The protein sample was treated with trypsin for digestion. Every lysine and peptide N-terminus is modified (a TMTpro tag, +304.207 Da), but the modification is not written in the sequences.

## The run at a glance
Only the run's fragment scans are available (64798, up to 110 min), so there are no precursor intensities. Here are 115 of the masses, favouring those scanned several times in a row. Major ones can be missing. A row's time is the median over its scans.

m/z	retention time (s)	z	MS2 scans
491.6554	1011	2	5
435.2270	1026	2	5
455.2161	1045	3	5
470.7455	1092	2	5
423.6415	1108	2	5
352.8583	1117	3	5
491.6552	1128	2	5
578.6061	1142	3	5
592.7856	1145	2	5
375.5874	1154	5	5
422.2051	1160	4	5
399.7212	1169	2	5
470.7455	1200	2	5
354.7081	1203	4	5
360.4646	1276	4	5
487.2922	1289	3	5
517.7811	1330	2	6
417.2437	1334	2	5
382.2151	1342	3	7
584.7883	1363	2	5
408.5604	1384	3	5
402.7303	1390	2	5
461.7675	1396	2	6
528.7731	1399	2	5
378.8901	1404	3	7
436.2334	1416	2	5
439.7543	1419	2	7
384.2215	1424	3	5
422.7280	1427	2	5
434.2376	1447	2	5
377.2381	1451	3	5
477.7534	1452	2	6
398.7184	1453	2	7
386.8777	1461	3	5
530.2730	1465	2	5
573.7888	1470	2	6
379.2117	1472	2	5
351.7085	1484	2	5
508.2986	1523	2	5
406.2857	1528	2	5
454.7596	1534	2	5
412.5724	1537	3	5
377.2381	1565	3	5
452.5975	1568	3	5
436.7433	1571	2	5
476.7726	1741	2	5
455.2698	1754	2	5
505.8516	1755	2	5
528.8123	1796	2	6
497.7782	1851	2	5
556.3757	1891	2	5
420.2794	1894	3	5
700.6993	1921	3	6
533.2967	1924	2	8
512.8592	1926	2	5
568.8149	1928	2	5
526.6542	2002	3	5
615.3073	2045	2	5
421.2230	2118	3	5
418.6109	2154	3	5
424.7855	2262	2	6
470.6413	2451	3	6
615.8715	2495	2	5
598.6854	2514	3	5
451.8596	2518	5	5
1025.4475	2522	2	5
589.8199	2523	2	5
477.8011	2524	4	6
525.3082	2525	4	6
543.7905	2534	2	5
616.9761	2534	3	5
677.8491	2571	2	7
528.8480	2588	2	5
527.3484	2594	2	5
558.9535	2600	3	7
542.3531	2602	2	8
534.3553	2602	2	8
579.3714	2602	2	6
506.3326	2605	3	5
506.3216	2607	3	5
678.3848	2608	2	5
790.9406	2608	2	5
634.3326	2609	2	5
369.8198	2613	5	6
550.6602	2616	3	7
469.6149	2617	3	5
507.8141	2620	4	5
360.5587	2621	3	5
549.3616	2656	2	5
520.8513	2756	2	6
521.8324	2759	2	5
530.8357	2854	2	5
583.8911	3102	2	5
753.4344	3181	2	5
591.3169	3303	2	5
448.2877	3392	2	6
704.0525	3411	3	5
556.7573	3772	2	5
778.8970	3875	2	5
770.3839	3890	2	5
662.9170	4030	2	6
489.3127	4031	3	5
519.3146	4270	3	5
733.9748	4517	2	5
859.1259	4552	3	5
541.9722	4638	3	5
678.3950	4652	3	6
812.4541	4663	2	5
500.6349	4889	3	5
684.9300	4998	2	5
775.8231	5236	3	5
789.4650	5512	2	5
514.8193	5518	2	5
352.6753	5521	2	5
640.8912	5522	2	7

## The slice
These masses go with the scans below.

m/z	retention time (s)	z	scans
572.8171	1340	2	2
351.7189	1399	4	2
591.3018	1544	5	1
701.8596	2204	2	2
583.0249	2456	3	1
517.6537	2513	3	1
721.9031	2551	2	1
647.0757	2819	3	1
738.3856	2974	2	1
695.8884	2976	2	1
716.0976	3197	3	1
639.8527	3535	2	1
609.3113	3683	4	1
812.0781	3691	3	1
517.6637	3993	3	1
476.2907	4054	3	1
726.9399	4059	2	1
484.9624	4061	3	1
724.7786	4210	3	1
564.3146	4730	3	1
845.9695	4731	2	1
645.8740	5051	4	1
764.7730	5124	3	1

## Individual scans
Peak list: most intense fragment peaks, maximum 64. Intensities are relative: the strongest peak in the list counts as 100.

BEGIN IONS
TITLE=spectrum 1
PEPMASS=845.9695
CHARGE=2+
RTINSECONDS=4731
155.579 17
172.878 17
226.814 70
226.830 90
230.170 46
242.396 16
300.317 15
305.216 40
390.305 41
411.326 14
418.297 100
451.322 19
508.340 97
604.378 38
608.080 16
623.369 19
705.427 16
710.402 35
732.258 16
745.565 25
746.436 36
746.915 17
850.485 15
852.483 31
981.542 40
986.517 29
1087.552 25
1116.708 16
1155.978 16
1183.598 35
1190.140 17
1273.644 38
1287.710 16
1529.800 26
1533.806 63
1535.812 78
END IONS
What each peak is: 418.297 is b1 | 508.340 is y2 | 390.305 is a1 | 981.542 is b5 | 305.216 is cleaved tag | 604.378 is b2 | 1273.644 is y8 | 1183.598 is b7 | 710.402 is y4 | 852.483 is b4 | 986.517 is y6 | 1087.552 is y7 | 623.369 is y3 | 451.322 is y1 | 705.427 is b3
Peptide: LWTFESDGK (99%)

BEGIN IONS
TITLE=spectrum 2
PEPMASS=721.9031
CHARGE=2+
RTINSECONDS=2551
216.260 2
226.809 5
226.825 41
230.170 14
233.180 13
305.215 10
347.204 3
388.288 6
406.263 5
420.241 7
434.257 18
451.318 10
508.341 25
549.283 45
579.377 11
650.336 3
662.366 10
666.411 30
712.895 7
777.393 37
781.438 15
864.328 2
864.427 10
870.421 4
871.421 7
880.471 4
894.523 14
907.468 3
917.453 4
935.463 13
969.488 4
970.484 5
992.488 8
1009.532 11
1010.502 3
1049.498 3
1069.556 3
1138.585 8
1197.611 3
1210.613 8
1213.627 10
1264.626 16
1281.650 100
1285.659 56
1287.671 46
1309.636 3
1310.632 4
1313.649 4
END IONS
What each peak is: 549.283 is b2 | 777.393 is b4 | 666.411 is y4 | 508.341 is y2 | 434.257 is b1 | 781.438 is y5 | 894.523 is y6 | 935.463 is b6 | 579.377 is y3 | 451.318 is y1 | 662.366 is b3 | 864.427 is b5 | 305.215 is cleaved tag | 992.488 is b7 | 712.895 is prec-H2O++ | 406.263 is a1 | 917.453 is b6-H2O | 907.468 is a6
Peptide: EDIDSAGK (99%)

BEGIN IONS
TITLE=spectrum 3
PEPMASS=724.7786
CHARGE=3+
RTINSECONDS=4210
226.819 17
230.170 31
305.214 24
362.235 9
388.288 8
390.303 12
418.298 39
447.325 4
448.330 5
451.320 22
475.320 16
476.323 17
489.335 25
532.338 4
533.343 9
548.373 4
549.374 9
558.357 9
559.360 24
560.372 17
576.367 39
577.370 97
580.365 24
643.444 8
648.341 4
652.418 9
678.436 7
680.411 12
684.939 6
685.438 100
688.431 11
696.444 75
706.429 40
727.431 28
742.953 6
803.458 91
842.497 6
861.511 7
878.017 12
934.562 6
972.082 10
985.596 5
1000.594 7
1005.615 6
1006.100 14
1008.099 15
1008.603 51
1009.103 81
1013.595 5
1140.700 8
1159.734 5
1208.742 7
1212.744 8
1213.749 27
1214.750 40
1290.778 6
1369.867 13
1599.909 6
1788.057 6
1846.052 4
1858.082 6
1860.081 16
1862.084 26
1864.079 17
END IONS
What each peak is: 685.438 is y6++ | 803.458 is b5 | 418.298 is b1 | 727.431 is y3 | 489.335 is b2 | 580.365 is y2 | 305.214 is cleaved tag | 451.320 is y1 | 560.372 is b3 | 1369.867 is y6 | 390.303 is a1 | 878.017 is y10++ | 688.431 is b4 | 643.444 is int PLK | 861.511 is b10++ | 842.497 is y9++ | 742.953 is y7++ | 1013.595 is b7 | 1159.734 is y4 | 985.596 is a7
Peptide: LAAQDPLKFEK (99%)

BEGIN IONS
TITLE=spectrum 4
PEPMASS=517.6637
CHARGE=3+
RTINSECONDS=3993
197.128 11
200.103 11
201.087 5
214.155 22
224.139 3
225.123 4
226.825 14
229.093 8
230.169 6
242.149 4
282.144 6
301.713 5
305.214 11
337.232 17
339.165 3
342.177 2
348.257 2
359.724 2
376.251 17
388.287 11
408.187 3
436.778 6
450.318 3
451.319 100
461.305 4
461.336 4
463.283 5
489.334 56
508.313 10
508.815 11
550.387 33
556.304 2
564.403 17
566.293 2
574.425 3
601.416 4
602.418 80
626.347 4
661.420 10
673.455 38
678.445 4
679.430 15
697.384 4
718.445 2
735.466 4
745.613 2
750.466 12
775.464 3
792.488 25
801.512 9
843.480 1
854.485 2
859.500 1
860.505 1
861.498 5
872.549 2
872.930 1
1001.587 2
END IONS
What each peak is: 451.319 is y1 | 602.418 is b3 | 489.334 is b2 | 673.455 is b4 | 550.387 is y2 | 376.251 is b1 | 679.430 is y3 | 750.466 is y4 | 305.214 is cleaved tag | 200.103 is int AQ | 661.420 is y3-H2O | 801.512 is b5 | 201.087 is int AE | 861.498 is y5-NH3 | 461.336 is a2 | 574.425 is a3 | 1001.587 is b7 | 348.257 is a1 | 872.549 is b6
Peptide: ALLAQAEVK (99%)

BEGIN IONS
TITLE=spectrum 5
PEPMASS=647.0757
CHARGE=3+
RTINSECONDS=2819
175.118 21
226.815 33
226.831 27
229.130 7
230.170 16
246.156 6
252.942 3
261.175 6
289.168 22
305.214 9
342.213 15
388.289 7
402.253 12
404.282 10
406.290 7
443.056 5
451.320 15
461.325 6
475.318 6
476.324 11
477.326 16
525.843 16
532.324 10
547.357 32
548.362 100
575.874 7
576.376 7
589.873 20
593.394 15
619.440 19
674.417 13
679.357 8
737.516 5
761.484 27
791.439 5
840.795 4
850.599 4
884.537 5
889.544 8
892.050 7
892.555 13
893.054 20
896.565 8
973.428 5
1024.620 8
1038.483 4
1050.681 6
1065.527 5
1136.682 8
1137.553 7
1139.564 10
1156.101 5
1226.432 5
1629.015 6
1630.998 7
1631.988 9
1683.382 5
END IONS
What each peak is: 761.484 is y5 | 589.873 is b5++ | 525.843 is b4++ | 451.320 is y1 | 593.394 is y3 | 305.214 is cleaved tag | 889.544 is y6 | 1050.681 is b4 | 461.325 is b3++ | 737.516 is b1 | 850.599 is b2
Peptide: KLAEQPAAAK (99%)

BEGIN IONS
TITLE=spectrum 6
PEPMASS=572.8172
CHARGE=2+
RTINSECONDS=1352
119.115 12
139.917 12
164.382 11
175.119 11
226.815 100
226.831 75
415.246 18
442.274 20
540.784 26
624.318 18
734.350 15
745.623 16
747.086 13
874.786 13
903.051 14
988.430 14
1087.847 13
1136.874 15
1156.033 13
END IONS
What each peak is: none
Peptide: not identified

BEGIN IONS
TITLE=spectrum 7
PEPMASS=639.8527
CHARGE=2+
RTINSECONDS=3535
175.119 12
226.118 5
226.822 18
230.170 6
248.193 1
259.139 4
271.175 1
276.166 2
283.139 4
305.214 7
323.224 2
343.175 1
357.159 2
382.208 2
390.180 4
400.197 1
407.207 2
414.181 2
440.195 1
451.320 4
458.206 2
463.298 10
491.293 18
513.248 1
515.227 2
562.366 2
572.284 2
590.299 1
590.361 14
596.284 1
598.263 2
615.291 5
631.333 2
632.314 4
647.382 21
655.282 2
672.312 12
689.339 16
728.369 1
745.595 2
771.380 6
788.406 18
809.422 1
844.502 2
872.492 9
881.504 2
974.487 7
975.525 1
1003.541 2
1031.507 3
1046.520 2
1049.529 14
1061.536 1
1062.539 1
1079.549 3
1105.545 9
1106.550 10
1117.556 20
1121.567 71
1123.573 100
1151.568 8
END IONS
What each peak is: 647.382 is b3 | 788.406 is y7 | 491.293 is b1 | 689.339 is y6 | 590.361 is b2 | 175.119 is y1 | 672.312 is y6-NH3 | 463.298 is a1 | 872.492 is b5 | 305.214 is cleaved tag | 771.380 is y7-NH3 | 615.291 is y5-NH3 | 259.139 is y2-NH3 | 390.180 is y3-NH3 | 283.139 is int GPQ | 632.314 is y5 | 562.366 is a2 | 458.206 is int PQMT | 414.181 is int GPQM | 407.207 is y3 | 631.333 is prec-NH3++ | 1003.541 is b6 | 844.502 is a5 | 357.159 is int PQM | 382.208 is int VGPQ | 276.166 is y2
Peptide: WVGPQMTR (99%)

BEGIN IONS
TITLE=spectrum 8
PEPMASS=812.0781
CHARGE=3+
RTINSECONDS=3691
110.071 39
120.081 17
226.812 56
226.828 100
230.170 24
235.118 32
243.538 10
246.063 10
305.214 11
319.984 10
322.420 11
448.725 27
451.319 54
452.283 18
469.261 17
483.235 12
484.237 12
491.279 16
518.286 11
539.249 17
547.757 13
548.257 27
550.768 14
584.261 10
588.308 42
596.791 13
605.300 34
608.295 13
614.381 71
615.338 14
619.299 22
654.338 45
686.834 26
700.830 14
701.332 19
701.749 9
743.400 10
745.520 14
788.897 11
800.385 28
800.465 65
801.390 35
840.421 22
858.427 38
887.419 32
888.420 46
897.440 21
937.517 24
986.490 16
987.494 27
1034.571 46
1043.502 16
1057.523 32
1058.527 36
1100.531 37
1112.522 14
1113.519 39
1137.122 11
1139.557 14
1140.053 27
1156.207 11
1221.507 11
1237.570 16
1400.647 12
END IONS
What each peak is: 614.381 is y2 | 800.465 is y3 | 451.319 is y1 | 1034.571 is y5 | 110.071 is imm(H) | 858.427 is b4 | 1100.531 is b7 | 937.517 is y4 | 619.299 is b8++ | 840.421 is b4-H2O | 897.440 is b5-H2O | 701.332 is b9++ isotope | 452.283 is b1 | 120.081 is imm(F) | 469.261 is y4++ | 1237.570 is b8 | 1043.502 is b6 | 700.830 is b9++ | 615.338 is b2 | 1400.647 is b9 | 788.897 is y10++ | 305.214 is cleaved tag | 584.261 is int YPHW | 743.400 is b3
Peptide: FYQDGQGHYPHWYK (99%)

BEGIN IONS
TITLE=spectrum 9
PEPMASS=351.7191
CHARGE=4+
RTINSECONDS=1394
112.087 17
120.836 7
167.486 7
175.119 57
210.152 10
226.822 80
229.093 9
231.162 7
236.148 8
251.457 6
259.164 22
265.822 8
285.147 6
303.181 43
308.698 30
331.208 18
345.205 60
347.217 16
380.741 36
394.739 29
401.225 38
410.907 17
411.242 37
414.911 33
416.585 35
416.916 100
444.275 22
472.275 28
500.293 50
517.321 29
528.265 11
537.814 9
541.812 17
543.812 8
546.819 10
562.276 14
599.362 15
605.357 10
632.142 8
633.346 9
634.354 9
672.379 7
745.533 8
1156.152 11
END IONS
What each peak is: 345.205 is b3++ | 175.119 is y1 | 500.293 is y4-NH3 | 401.225 is y3-NH3 | 308.698 is y5++ | 517.321 is y4 | 394.739 is b4++ | 472.275 is y8++ | 259.164 is y4++ | 444.275 is b5++ | 112.087 is imm(R-NH3) | 347.217 is prec-H2O++++ | 599.362 is y5-NH3 | 229.093 is int NN | 231.162 is b1++ | 672.379 is b3-NH3
Peptide: RNNVVVSRR (95%)

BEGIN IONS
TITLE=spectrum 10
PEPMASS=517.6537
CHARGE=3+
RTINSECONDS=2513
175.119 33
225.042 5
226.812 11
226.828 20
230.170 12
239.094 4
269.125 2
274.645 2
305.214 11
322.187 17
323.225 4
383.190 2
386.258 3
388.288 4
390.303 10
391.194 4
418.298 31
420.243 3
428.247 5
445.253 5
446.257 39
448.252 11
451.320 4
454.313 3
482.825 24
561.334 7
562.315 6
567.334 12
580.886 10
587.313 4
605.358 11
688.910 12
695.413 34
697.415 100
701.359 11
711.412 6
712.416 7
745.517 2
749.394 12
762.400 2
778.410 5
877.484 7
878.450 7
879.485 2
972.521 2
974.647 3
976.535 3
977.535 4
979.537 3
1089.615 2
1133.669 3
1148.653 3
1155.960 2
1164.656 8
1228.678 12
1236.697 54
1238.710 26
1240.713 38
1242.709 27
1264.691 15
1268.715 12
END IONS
What each peak is: 175.119 is y1 | 418.298 is b1 | 482.825 is b4++ | 567.334 is y8++ | 305.214 is cleaved tag | 701.359 is y7 | 390.303 is a1 | 580.886 is b6++ | 391.194 is y3 | 587.313 is y5 | 1133.669 is y8 | 454.313 is b3++
Peptide: IKGGPVSER (80%); alternatively LKGGPVSER (20%)
Leucine and isoleucine cannot be told apart here.

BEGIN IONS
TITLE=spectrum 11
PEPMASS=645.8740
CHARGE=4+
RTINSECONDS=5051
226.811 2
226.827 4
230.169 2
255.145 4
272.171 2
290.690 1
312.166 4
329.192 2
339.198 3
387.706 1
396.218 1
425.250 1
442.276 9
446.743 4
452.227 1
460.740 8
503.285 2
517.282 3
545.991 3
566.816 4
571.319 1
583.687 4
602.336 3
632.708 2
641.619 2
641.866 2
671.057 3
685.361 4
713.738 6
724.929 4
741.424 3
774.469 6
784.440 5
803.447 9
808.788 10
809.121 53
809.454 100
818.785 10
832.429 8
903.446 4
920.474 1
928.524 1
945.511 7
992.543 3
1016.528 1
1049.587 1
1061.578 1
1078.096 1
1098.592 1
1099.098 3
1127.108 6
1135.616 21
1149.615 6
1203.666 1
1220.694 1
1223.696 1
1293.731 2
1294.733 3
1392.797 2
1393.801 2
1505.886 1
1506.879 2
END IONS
What each peak is: 442.276 is y4 | 832.429 is y7 | 460.740 is b5++ | 945.511 is y8 | 713.738 is b13+++ | 774.469 is y11++ | 312.166 is y3-NH3 | 724.929 is y10++ | 566.816 is b7++ | 255.145 is y2-NH3 | 903.446 is b5-NH3 | 583.687 is b10+++ | 685.361 is y6 | 339.198 is b3++ | 517.282 is b6++ | 545.991 is b9+++ | 602.336 is b8++ | 641.866 is prec-NH3++++ isotope | 329.192 is y3 | 641.619 is prec-NH3++++ | 632.708 is b11+++ | 272.171 is y2 | 1016.528 is b6-NH3 | 425.250 is y4-NH3 | 571.319 is y5 | 387.706 is b4-NH3++ | 396.218 is b4++ | 452.227 is b5-NH3++ | 920.474 is b5 | 1203.666 is b8
Peptide: TRDNEIVAKLFNELGPR (99%)

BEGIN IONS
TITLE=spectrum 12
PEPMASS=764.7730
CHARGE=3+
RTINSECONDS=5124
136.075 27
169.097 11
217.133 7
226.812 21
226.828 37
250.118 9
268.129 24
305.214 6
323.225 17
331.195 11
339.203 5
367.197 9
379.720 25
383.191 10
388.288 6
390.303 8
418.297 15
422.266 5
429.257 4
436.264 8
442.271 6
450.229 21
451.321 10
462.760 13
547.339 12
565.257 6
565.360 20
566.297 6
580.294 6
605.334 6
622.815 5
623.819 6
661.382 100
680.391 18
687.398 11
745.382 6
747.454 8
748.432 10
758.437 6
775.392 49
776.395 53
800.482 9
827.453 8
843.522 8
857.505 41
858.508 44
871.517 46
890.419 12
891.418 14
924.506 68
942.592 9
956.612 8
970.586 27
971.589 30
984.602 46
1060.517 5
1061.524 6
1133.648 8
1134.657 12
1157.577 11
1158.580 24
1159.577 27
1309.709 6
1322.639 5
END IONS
What each peak is: 661.382 is b3 | 924.506 is y5 | 984.602 is b6 | 871.517 is b5 | 565.360 is y2 | 680.391 is y3 | 418.297 is b1 | 462.760 is y5++ | 547.339 is b2 | 451.321 is y1 | 956.612 is a6 | 390.303 is a1 | 827.453 is y4 | 843.522 is a5 | 758.437 is b4 | 305.214 is cleaved tag
Peptide: IENPLLPTSVPFDNK (99%)

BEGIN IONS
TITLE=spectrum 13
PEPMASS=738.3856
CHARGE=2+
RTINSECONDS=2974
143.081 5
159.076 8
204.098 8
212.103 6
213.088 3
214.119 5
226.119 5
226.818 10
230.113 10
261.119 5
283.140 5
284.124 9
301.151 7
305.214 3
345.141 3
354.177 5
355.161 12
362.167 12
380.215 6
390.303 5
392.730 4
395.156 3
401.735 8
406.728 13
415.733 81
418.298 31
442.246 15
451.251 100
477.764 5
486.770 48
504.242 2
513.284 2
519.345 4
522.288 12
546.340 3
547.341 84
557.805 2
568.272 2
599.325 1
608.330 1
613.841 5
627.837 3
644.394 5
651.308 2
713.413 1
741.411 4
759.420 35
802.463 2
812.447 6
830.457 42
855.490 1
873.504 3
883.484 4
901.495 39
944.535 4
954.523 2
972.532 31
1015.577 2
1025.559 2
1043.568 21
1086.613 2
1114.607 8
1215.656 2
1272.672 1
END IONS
What each peak is: 547.341 is b2 | 830.457 is b5 | 901.495 is b6 | 759.420 is b4 | 972.532 is b7 | 418.298 is b1 | 1043.568 is b8 | 355.161 is int PN(deam)AA | 362.167 is y4 | 230.113 is int ATG | 284.124 is int PN(deam)A | 159.076 is int TG | 204.098 is y2 | 1114.607 is b9 | 301.151 is int AATG | 212.103 is int ATG-H2O | 812.447 is b5-H2O | 261.119 is y3 | 644.394 is b3 | 390.303 is a1 | 214.119 is int AAA | 143.081 is int AA | 883.484 is b6-H2O | 519.345 is a2 | 944.535 is a7 | 741.411 is b4-H2O | 213.088 is int PN(deam) | 345.141 is y4-NH3 | 305.214 is cleaved tag | 873.504 is a6 | 1015.577 is a8 | 954.523 is b7-H2O | 802.463 is a5 | 1086.613 is a9 | 1215.656 is b10 | 1025.559 is b8-H2O | 504.242 is y6 | 1272.672 is b11
Peptide: IEPN(deam)AAAAATGAN (99%)

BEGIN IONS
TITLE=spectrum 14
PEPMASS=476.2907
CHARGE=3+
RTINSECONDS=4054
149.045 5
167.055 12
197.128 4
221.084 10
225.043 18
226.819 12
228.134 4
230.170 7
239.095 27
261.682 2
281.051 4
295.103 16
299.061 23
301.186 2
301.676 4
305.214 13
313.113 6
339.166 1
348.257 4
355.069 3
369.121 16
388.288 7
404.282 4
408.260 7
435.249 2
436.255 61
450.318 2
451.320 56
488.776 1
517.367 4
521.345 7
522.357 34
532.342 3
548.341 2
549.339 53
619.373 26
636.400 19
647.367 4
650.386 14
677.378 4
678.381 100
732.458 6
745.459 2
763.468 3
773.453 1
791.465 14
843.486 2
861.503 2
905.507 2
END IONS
What each peak is: 678.381 is b3 | 436.255 is b1 | 451.320 is y1 | 549.339 is b2 | 522.357 is y2 | 619.373 is y3-NH3 | 636.400 is y3 | 650.386 is a3 | 791.465 is b4 | 305.214 is cleaved tag | 408.260 is a1 | 521.345 is a2 | 732.458 is y4-NH3 | 228.134 is int LN | 763.468 is a4 | 905.507 is b5 | 261.682 is y2++ | 861.503 is y5-NH3 | 773.453 is b4-H2O
Peptide: MLELNAK (99%)

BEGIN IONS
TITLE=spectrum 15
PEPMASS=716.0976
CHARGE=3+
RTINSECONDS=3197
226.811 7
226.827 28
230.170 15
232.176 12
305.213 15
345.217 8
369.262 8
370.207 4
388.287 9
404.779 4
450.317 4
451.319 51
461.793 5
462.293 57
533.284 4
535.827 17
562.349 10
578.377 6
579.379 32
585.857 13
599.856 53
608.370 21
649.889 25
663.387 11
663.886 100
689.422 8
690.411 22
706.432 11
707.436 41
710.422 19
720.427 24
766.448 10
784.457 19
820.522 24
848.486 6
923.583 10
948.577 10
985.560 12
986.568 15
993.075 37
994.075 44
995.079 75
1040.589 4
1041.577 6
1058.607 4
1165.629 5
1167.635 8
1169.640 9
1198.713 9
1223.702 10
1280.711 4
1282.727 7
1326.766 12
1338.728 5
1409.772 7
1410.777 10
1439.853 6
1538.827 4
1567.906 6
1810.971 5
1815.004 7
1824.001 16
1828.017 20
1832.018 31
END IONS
What each peak is: 663.886 is b6++ | 462.293 is b3++ | 599.856 is b5++ | 451.319 is y1 | 707.436 is y3 | 579.379 is y2 | 720.427 is b7++ | 820.522 is y4 | 690.411 is y3-NH3 | 784.457 is b8++ | 710.422 is prec-NH3+++ | 535.827 is b4++ | 305.213 is cleaved tag | 1326.766 is b6 | 923.583 is b3 | 948.577 is y5 | 1410.777 is y9 isotope | 1223.702 is y7 | 562.349 is y2-NH3 | 1198.713 is b5 | 369.262 is b1++ | 689.422 is y3-H2O | 1409.772 is y9 | 1439.853 is b7 | 848.486 is b9++ | 1567.906 is b8 | 1338.728 is y8 | 370.207 is int QQI | 404.779 is b2++
Peptide: KADFQQIQQK (99%)

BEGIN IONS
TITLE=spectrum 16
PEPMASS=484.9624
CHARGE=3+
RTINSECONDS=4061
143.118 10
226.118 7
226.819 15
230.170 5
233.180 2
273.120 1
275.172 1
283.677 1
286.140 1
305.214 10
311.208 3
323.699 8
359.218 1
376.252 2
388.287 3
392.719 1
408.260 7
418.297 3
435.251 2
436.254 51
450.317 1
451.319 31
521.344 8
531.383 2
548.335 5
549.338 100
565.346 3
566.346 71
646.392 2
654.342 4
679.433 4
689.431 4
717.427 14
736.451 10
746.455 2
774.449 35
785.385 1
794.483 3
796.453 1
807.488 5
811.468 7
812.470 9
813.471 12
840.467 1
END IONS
What each peak is: 549.338 is b2 | 566.346 is y2 | 436.254 is b1 | 774.449 is b5 | 451.319 is y1 | 717.427 is b4 | 736.451 is y4 | 305.214 is cleaved tag | 521.344 is a2 | 408.260 is a1 | 226.118 is int PAG | 807.488 is y5 | 548.335 is y2-H2O | 679.433 is y3 | 689.431 is a4 | 646.392 is b3 | 746.455 is a5 | 283.677 is y2++ | 286.140 is int GID
Peptide: MLPAGIDK (99%)

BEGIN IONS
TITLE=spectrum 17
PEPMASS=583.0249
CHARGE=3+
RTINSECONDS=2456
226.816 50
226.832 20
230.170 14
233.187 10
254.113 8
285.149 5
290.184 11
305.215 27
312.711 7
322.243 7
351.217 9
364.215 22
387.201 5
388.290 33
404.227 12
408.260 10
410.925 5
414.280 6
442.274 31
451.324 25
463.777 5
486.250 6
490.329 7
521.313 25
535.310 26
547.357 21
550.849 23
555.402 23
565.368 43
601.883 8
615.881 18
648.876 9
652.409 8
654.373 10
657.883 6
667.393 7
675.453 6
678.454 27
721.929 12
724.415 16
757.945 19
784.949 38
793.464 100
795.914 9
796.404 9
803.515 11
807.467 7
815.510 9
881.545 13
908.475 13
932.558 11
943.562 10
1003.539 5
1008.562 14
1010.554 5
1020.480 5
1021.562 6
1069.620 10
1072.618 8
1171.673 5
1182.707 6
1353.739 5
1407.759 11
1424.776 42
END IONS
What each peak is: none
Peptide: none found

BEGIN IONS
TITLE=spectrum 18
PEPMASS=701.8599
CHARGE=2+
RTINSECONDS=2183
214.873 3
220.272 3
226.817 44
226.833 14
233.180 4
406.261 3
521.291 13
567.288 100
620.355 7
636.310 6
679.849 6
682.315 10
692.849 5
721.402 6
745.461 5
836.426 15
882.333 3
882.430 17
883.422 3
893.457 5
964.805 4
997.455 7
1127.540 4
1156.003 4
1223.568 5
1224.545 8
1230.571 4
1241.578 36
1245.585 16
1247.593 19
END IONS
What each peak is: 567.288 is y5 | 882.430 is y8 | 836.426 is b5 | 521.291 is b2 | 682.315 is y6 | 620.355 is b3 | 997.455 is y9 | 721.402 is b4 | 893.457 is b6 | 692.849 is prec-H2O++ | 1127.540 is b8 | 406.261 is b1
Peptide: TDVTN(deam)GYATR (99%)

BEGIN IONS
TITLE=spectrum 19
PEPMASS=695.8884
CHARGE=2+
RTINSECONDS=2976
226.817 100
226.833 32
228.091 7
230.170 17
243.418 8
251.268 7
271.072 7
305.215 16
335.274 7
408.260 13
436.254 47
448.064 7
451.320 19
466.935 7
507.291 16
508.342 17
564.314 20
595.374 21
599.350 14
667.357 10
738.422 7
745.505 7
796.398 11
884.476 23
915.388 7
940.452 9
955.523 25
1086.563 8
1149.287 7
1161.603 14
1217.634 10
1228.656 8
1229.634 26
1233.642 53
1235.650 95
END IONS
What each peak is: 436.254 is b1 | 955.523 is y7 | 884.476 is y6 | 595.374 is y3 | 564.314 is b3 | 451.320 is y1 | 508.342 is y2 | 305.215 is cleaved tag | 507.291 is b2 | 408.260 is a1 | 796.398 is b5 | 940.452 is b7
Peptide: MAGMTSGK (99%)

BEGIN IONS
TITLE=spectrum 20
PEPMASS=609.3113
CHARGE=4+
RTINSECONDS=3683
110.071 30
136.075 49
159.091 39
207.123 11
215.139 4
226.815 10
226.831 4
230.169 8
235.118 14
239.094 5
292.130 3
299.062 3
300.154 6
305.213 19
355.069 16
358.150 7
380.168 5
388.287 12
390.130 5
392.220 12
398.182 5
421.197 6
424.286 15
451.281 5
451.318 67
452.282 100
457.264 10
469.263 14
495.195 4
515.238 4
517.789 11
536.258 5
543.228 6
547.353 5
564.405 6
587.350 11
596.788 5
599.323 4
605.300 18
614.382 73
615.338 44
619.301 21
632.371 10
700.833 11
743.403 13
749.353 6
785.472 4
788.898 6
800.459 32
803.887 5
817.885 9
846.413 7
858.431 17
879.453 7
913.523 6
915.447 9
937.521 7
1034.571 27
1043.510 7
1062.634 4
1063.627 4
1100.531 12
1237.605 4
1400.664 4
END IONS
Same neutral mass as scan 8, in a different charge state and at about the same time. Shared peaks include scan 8's b9++, y1, y2, y3, y4, y4++, y5 and y10++.
What each peak is: 452.282 is b1 | 614.382 is y2 | 451.318 is y1 | 136.075 is imm(Y) | 615.338 is b2 | 159.091 is imm(W) | 800.459 is y3 | 110.071 is imm(H) | 1034.571 is y5 | 619.301 is b8++ | 305.213 is cleaved tag | 858.431 is b4 | 424.286 is a1 | 469.263 is y4++ | 235.118 is int PH | 743.403 is b3 | 1100.531 is b7 | 392.220 is y3-NH3++ | 700.833 is b9++ | 517.789 is y5++ | 207.123 is int PH-CO | 587.350 is a2 | 817.885 is b11++ | 915.447 is b5 | 358.150 is int GHY | 937.521 is y4 | 1043.510 is b6 | 846.413 is y11++ | 421.197 is int PHW | 749.353 is b10++ | 788.898 is y10++ | 398.182 is int HYP | 380.168 is int GQGH | 599.323 is y6++ | 1400.664 is b9 | 292.130 is int YQ
Peptide: FYQDGQGHYPHWYK (99%)

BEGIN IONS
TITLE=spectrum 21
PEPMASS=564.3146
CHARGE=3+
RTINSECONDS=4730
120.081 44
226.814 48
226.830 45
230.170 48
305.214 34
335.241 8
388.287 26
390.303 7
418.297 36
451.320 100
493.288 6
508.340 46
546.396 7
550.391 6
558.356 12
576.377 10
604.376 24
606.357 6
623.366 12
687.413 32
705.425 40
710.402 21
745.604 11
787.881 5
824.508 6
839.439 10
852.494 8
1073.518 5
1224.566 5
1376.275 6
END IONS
Same neutral mass as scan 1, in a different charge state and at about the same time. Recurring here: scan 1's b1, b2, b3, b4, y1, y2, y3 and y4.
What each peak is: 451.320 is y1 | 508.340 is y2 | 120.081 is imm(F) | 705.425 is b3 | 418.297 is b1 | 305.214 is cleaved tag | 687.413 is b3-H2O | 604.376 is b2 | 710.402 is y4 | 623.366 is y3 | 576.377 is a2 | 839.439 is y5 | 852.494 is b4 | 390.303 is a1
Peptide: LWTFESDGK (99%)

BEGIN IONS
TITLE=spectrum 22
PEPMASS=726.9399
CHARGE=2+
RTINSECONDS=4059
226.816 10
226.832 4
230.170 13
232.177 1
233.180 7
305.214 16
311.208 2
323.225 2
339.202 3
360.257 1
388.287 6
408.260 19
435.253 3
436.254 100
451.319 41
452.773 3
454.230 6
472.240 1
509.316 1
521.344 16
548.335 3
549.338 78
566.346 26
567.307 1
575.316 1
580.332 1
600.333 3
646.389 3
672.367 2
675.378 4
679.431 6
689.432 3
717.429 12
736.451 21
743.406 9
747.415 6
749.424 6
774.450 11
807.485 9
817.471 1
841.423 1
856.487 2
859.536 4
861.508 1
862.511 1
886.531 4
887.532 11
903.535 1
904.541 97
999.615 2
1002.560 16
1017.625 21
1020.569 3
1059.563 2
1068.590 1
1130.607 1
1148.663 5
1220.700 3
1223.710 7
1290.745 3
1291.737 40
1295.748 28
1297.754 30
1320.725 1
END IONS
The same neutral mass as scan 16, in a different charge state and at about the same time. Recurring here: scan 16's b3, b4, b5, y1, y2, y3, y4 and y5.
What each peak is: 436.254 is b1 | 904.541 is y6 | 549.338 is b2 | 451.319 is y1 | 566.346 is y2 | 736.451 is y4 | 1017.625 is y7 | 408.260 is a1 | 521.344 is a2 | 1002.560 is b7 | 305.214 is cleaved tag | 717.429 is b4 | 887.532 is b6 | 774.450 is b5 | 807.485 is y5 | 679.431 is y3 | 454.230 is int PAGID | 886.531 is y6-H2O | 859.536 is a6 | 339.202 is int LPAG | 452.773 is y6++ | 646.389 is b3 | 689.432 is a4 | 548.335 is y2-H2O | 999.615 is y7-H2O | 509.316 is y7++
Peptide: MLPAGIDK (99%)

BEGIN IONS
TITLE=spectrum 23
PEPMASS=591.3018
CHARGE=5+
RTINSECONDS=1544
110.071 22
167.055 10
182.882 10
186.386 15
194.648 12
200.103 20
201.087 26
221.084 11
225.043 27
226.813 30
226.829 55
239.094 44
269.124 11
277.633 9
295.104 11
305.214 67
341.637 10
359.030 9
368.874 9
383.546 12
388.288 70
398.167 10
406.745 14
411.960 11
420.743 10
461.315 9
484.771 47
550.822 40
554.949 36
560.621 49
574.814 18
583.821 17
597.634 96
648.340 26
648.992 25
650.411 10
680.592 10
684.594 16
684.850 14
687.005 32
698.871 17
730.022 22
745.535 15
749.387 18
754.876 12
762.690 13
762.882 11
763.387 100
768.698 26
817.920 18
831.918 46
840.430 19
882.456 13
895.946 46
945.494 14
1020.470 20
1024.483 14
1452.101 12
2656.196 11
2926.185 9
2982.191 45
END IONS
What each peak is: 763.387 is b10++ | 597.634 is b12+++ | 305.214 is cleaved tag | 484.771 is b5++ | 831.918 is b11++ | 895.946 is b12++ | 554.949 is b11+++ | 687.005 is b15+++ | 201.087 is y2-NH3 | 648.340 is b8++ | 648.992 is b14+++ | 730.022 is b16+++ | 110.071 is imm(H) | 200.103 is y2-H2O | 574.814 is b7-H2O++ | 583.821 is b7++ | 698.871 is b9++ | 945.494 is int PGNEDK | 754.876 is b10-NH3++ | 269.124 is int PGN | 398.167 is int PGNE | 420.743 is b4++ | 650.411 is y3 | 461.315 is b1
Peptide: RHNQQPTETEHQPGNEDKQA (99%)

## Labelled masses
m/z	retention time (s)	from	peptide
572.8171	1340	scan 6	no label
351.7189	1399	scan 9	RNNVVVSRR
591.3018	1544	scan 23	RHNQQPTETEHQPGNEDKQA
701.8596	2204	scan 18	TDVTN(deam)GYATR
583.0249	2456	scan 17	no label
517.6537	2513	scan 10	IKGGPVSER (I or L uncertain)
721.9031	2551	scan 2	EDIDSAGK
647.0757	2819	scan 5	KLAEQPAAAK
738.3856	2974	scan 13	IEPN(deam)AAAAATGAN
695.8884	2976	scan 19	MAGMTSGK
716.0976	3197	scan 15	KADFQQIQQK
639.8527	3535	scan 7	WVGPQMTR
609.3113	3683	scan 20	FYQDGQGHYPHWYK
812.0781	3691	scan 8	FYQDGQGHYPHWYK
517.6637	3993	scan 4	ALLAQAEVK
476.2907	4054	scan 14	MLELNAK
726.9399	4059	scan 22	MLPAGIDK
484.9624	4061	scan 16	MLPAGIDK
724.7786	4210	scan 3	LAAQDPLKFEK
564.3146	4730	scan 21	LWTFESDGK
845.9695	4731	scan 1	LWTFESDGK
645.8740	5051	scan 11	TRDNEIVAKLFNELGPR
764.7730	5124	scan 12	IENPLLPTSVPFDNK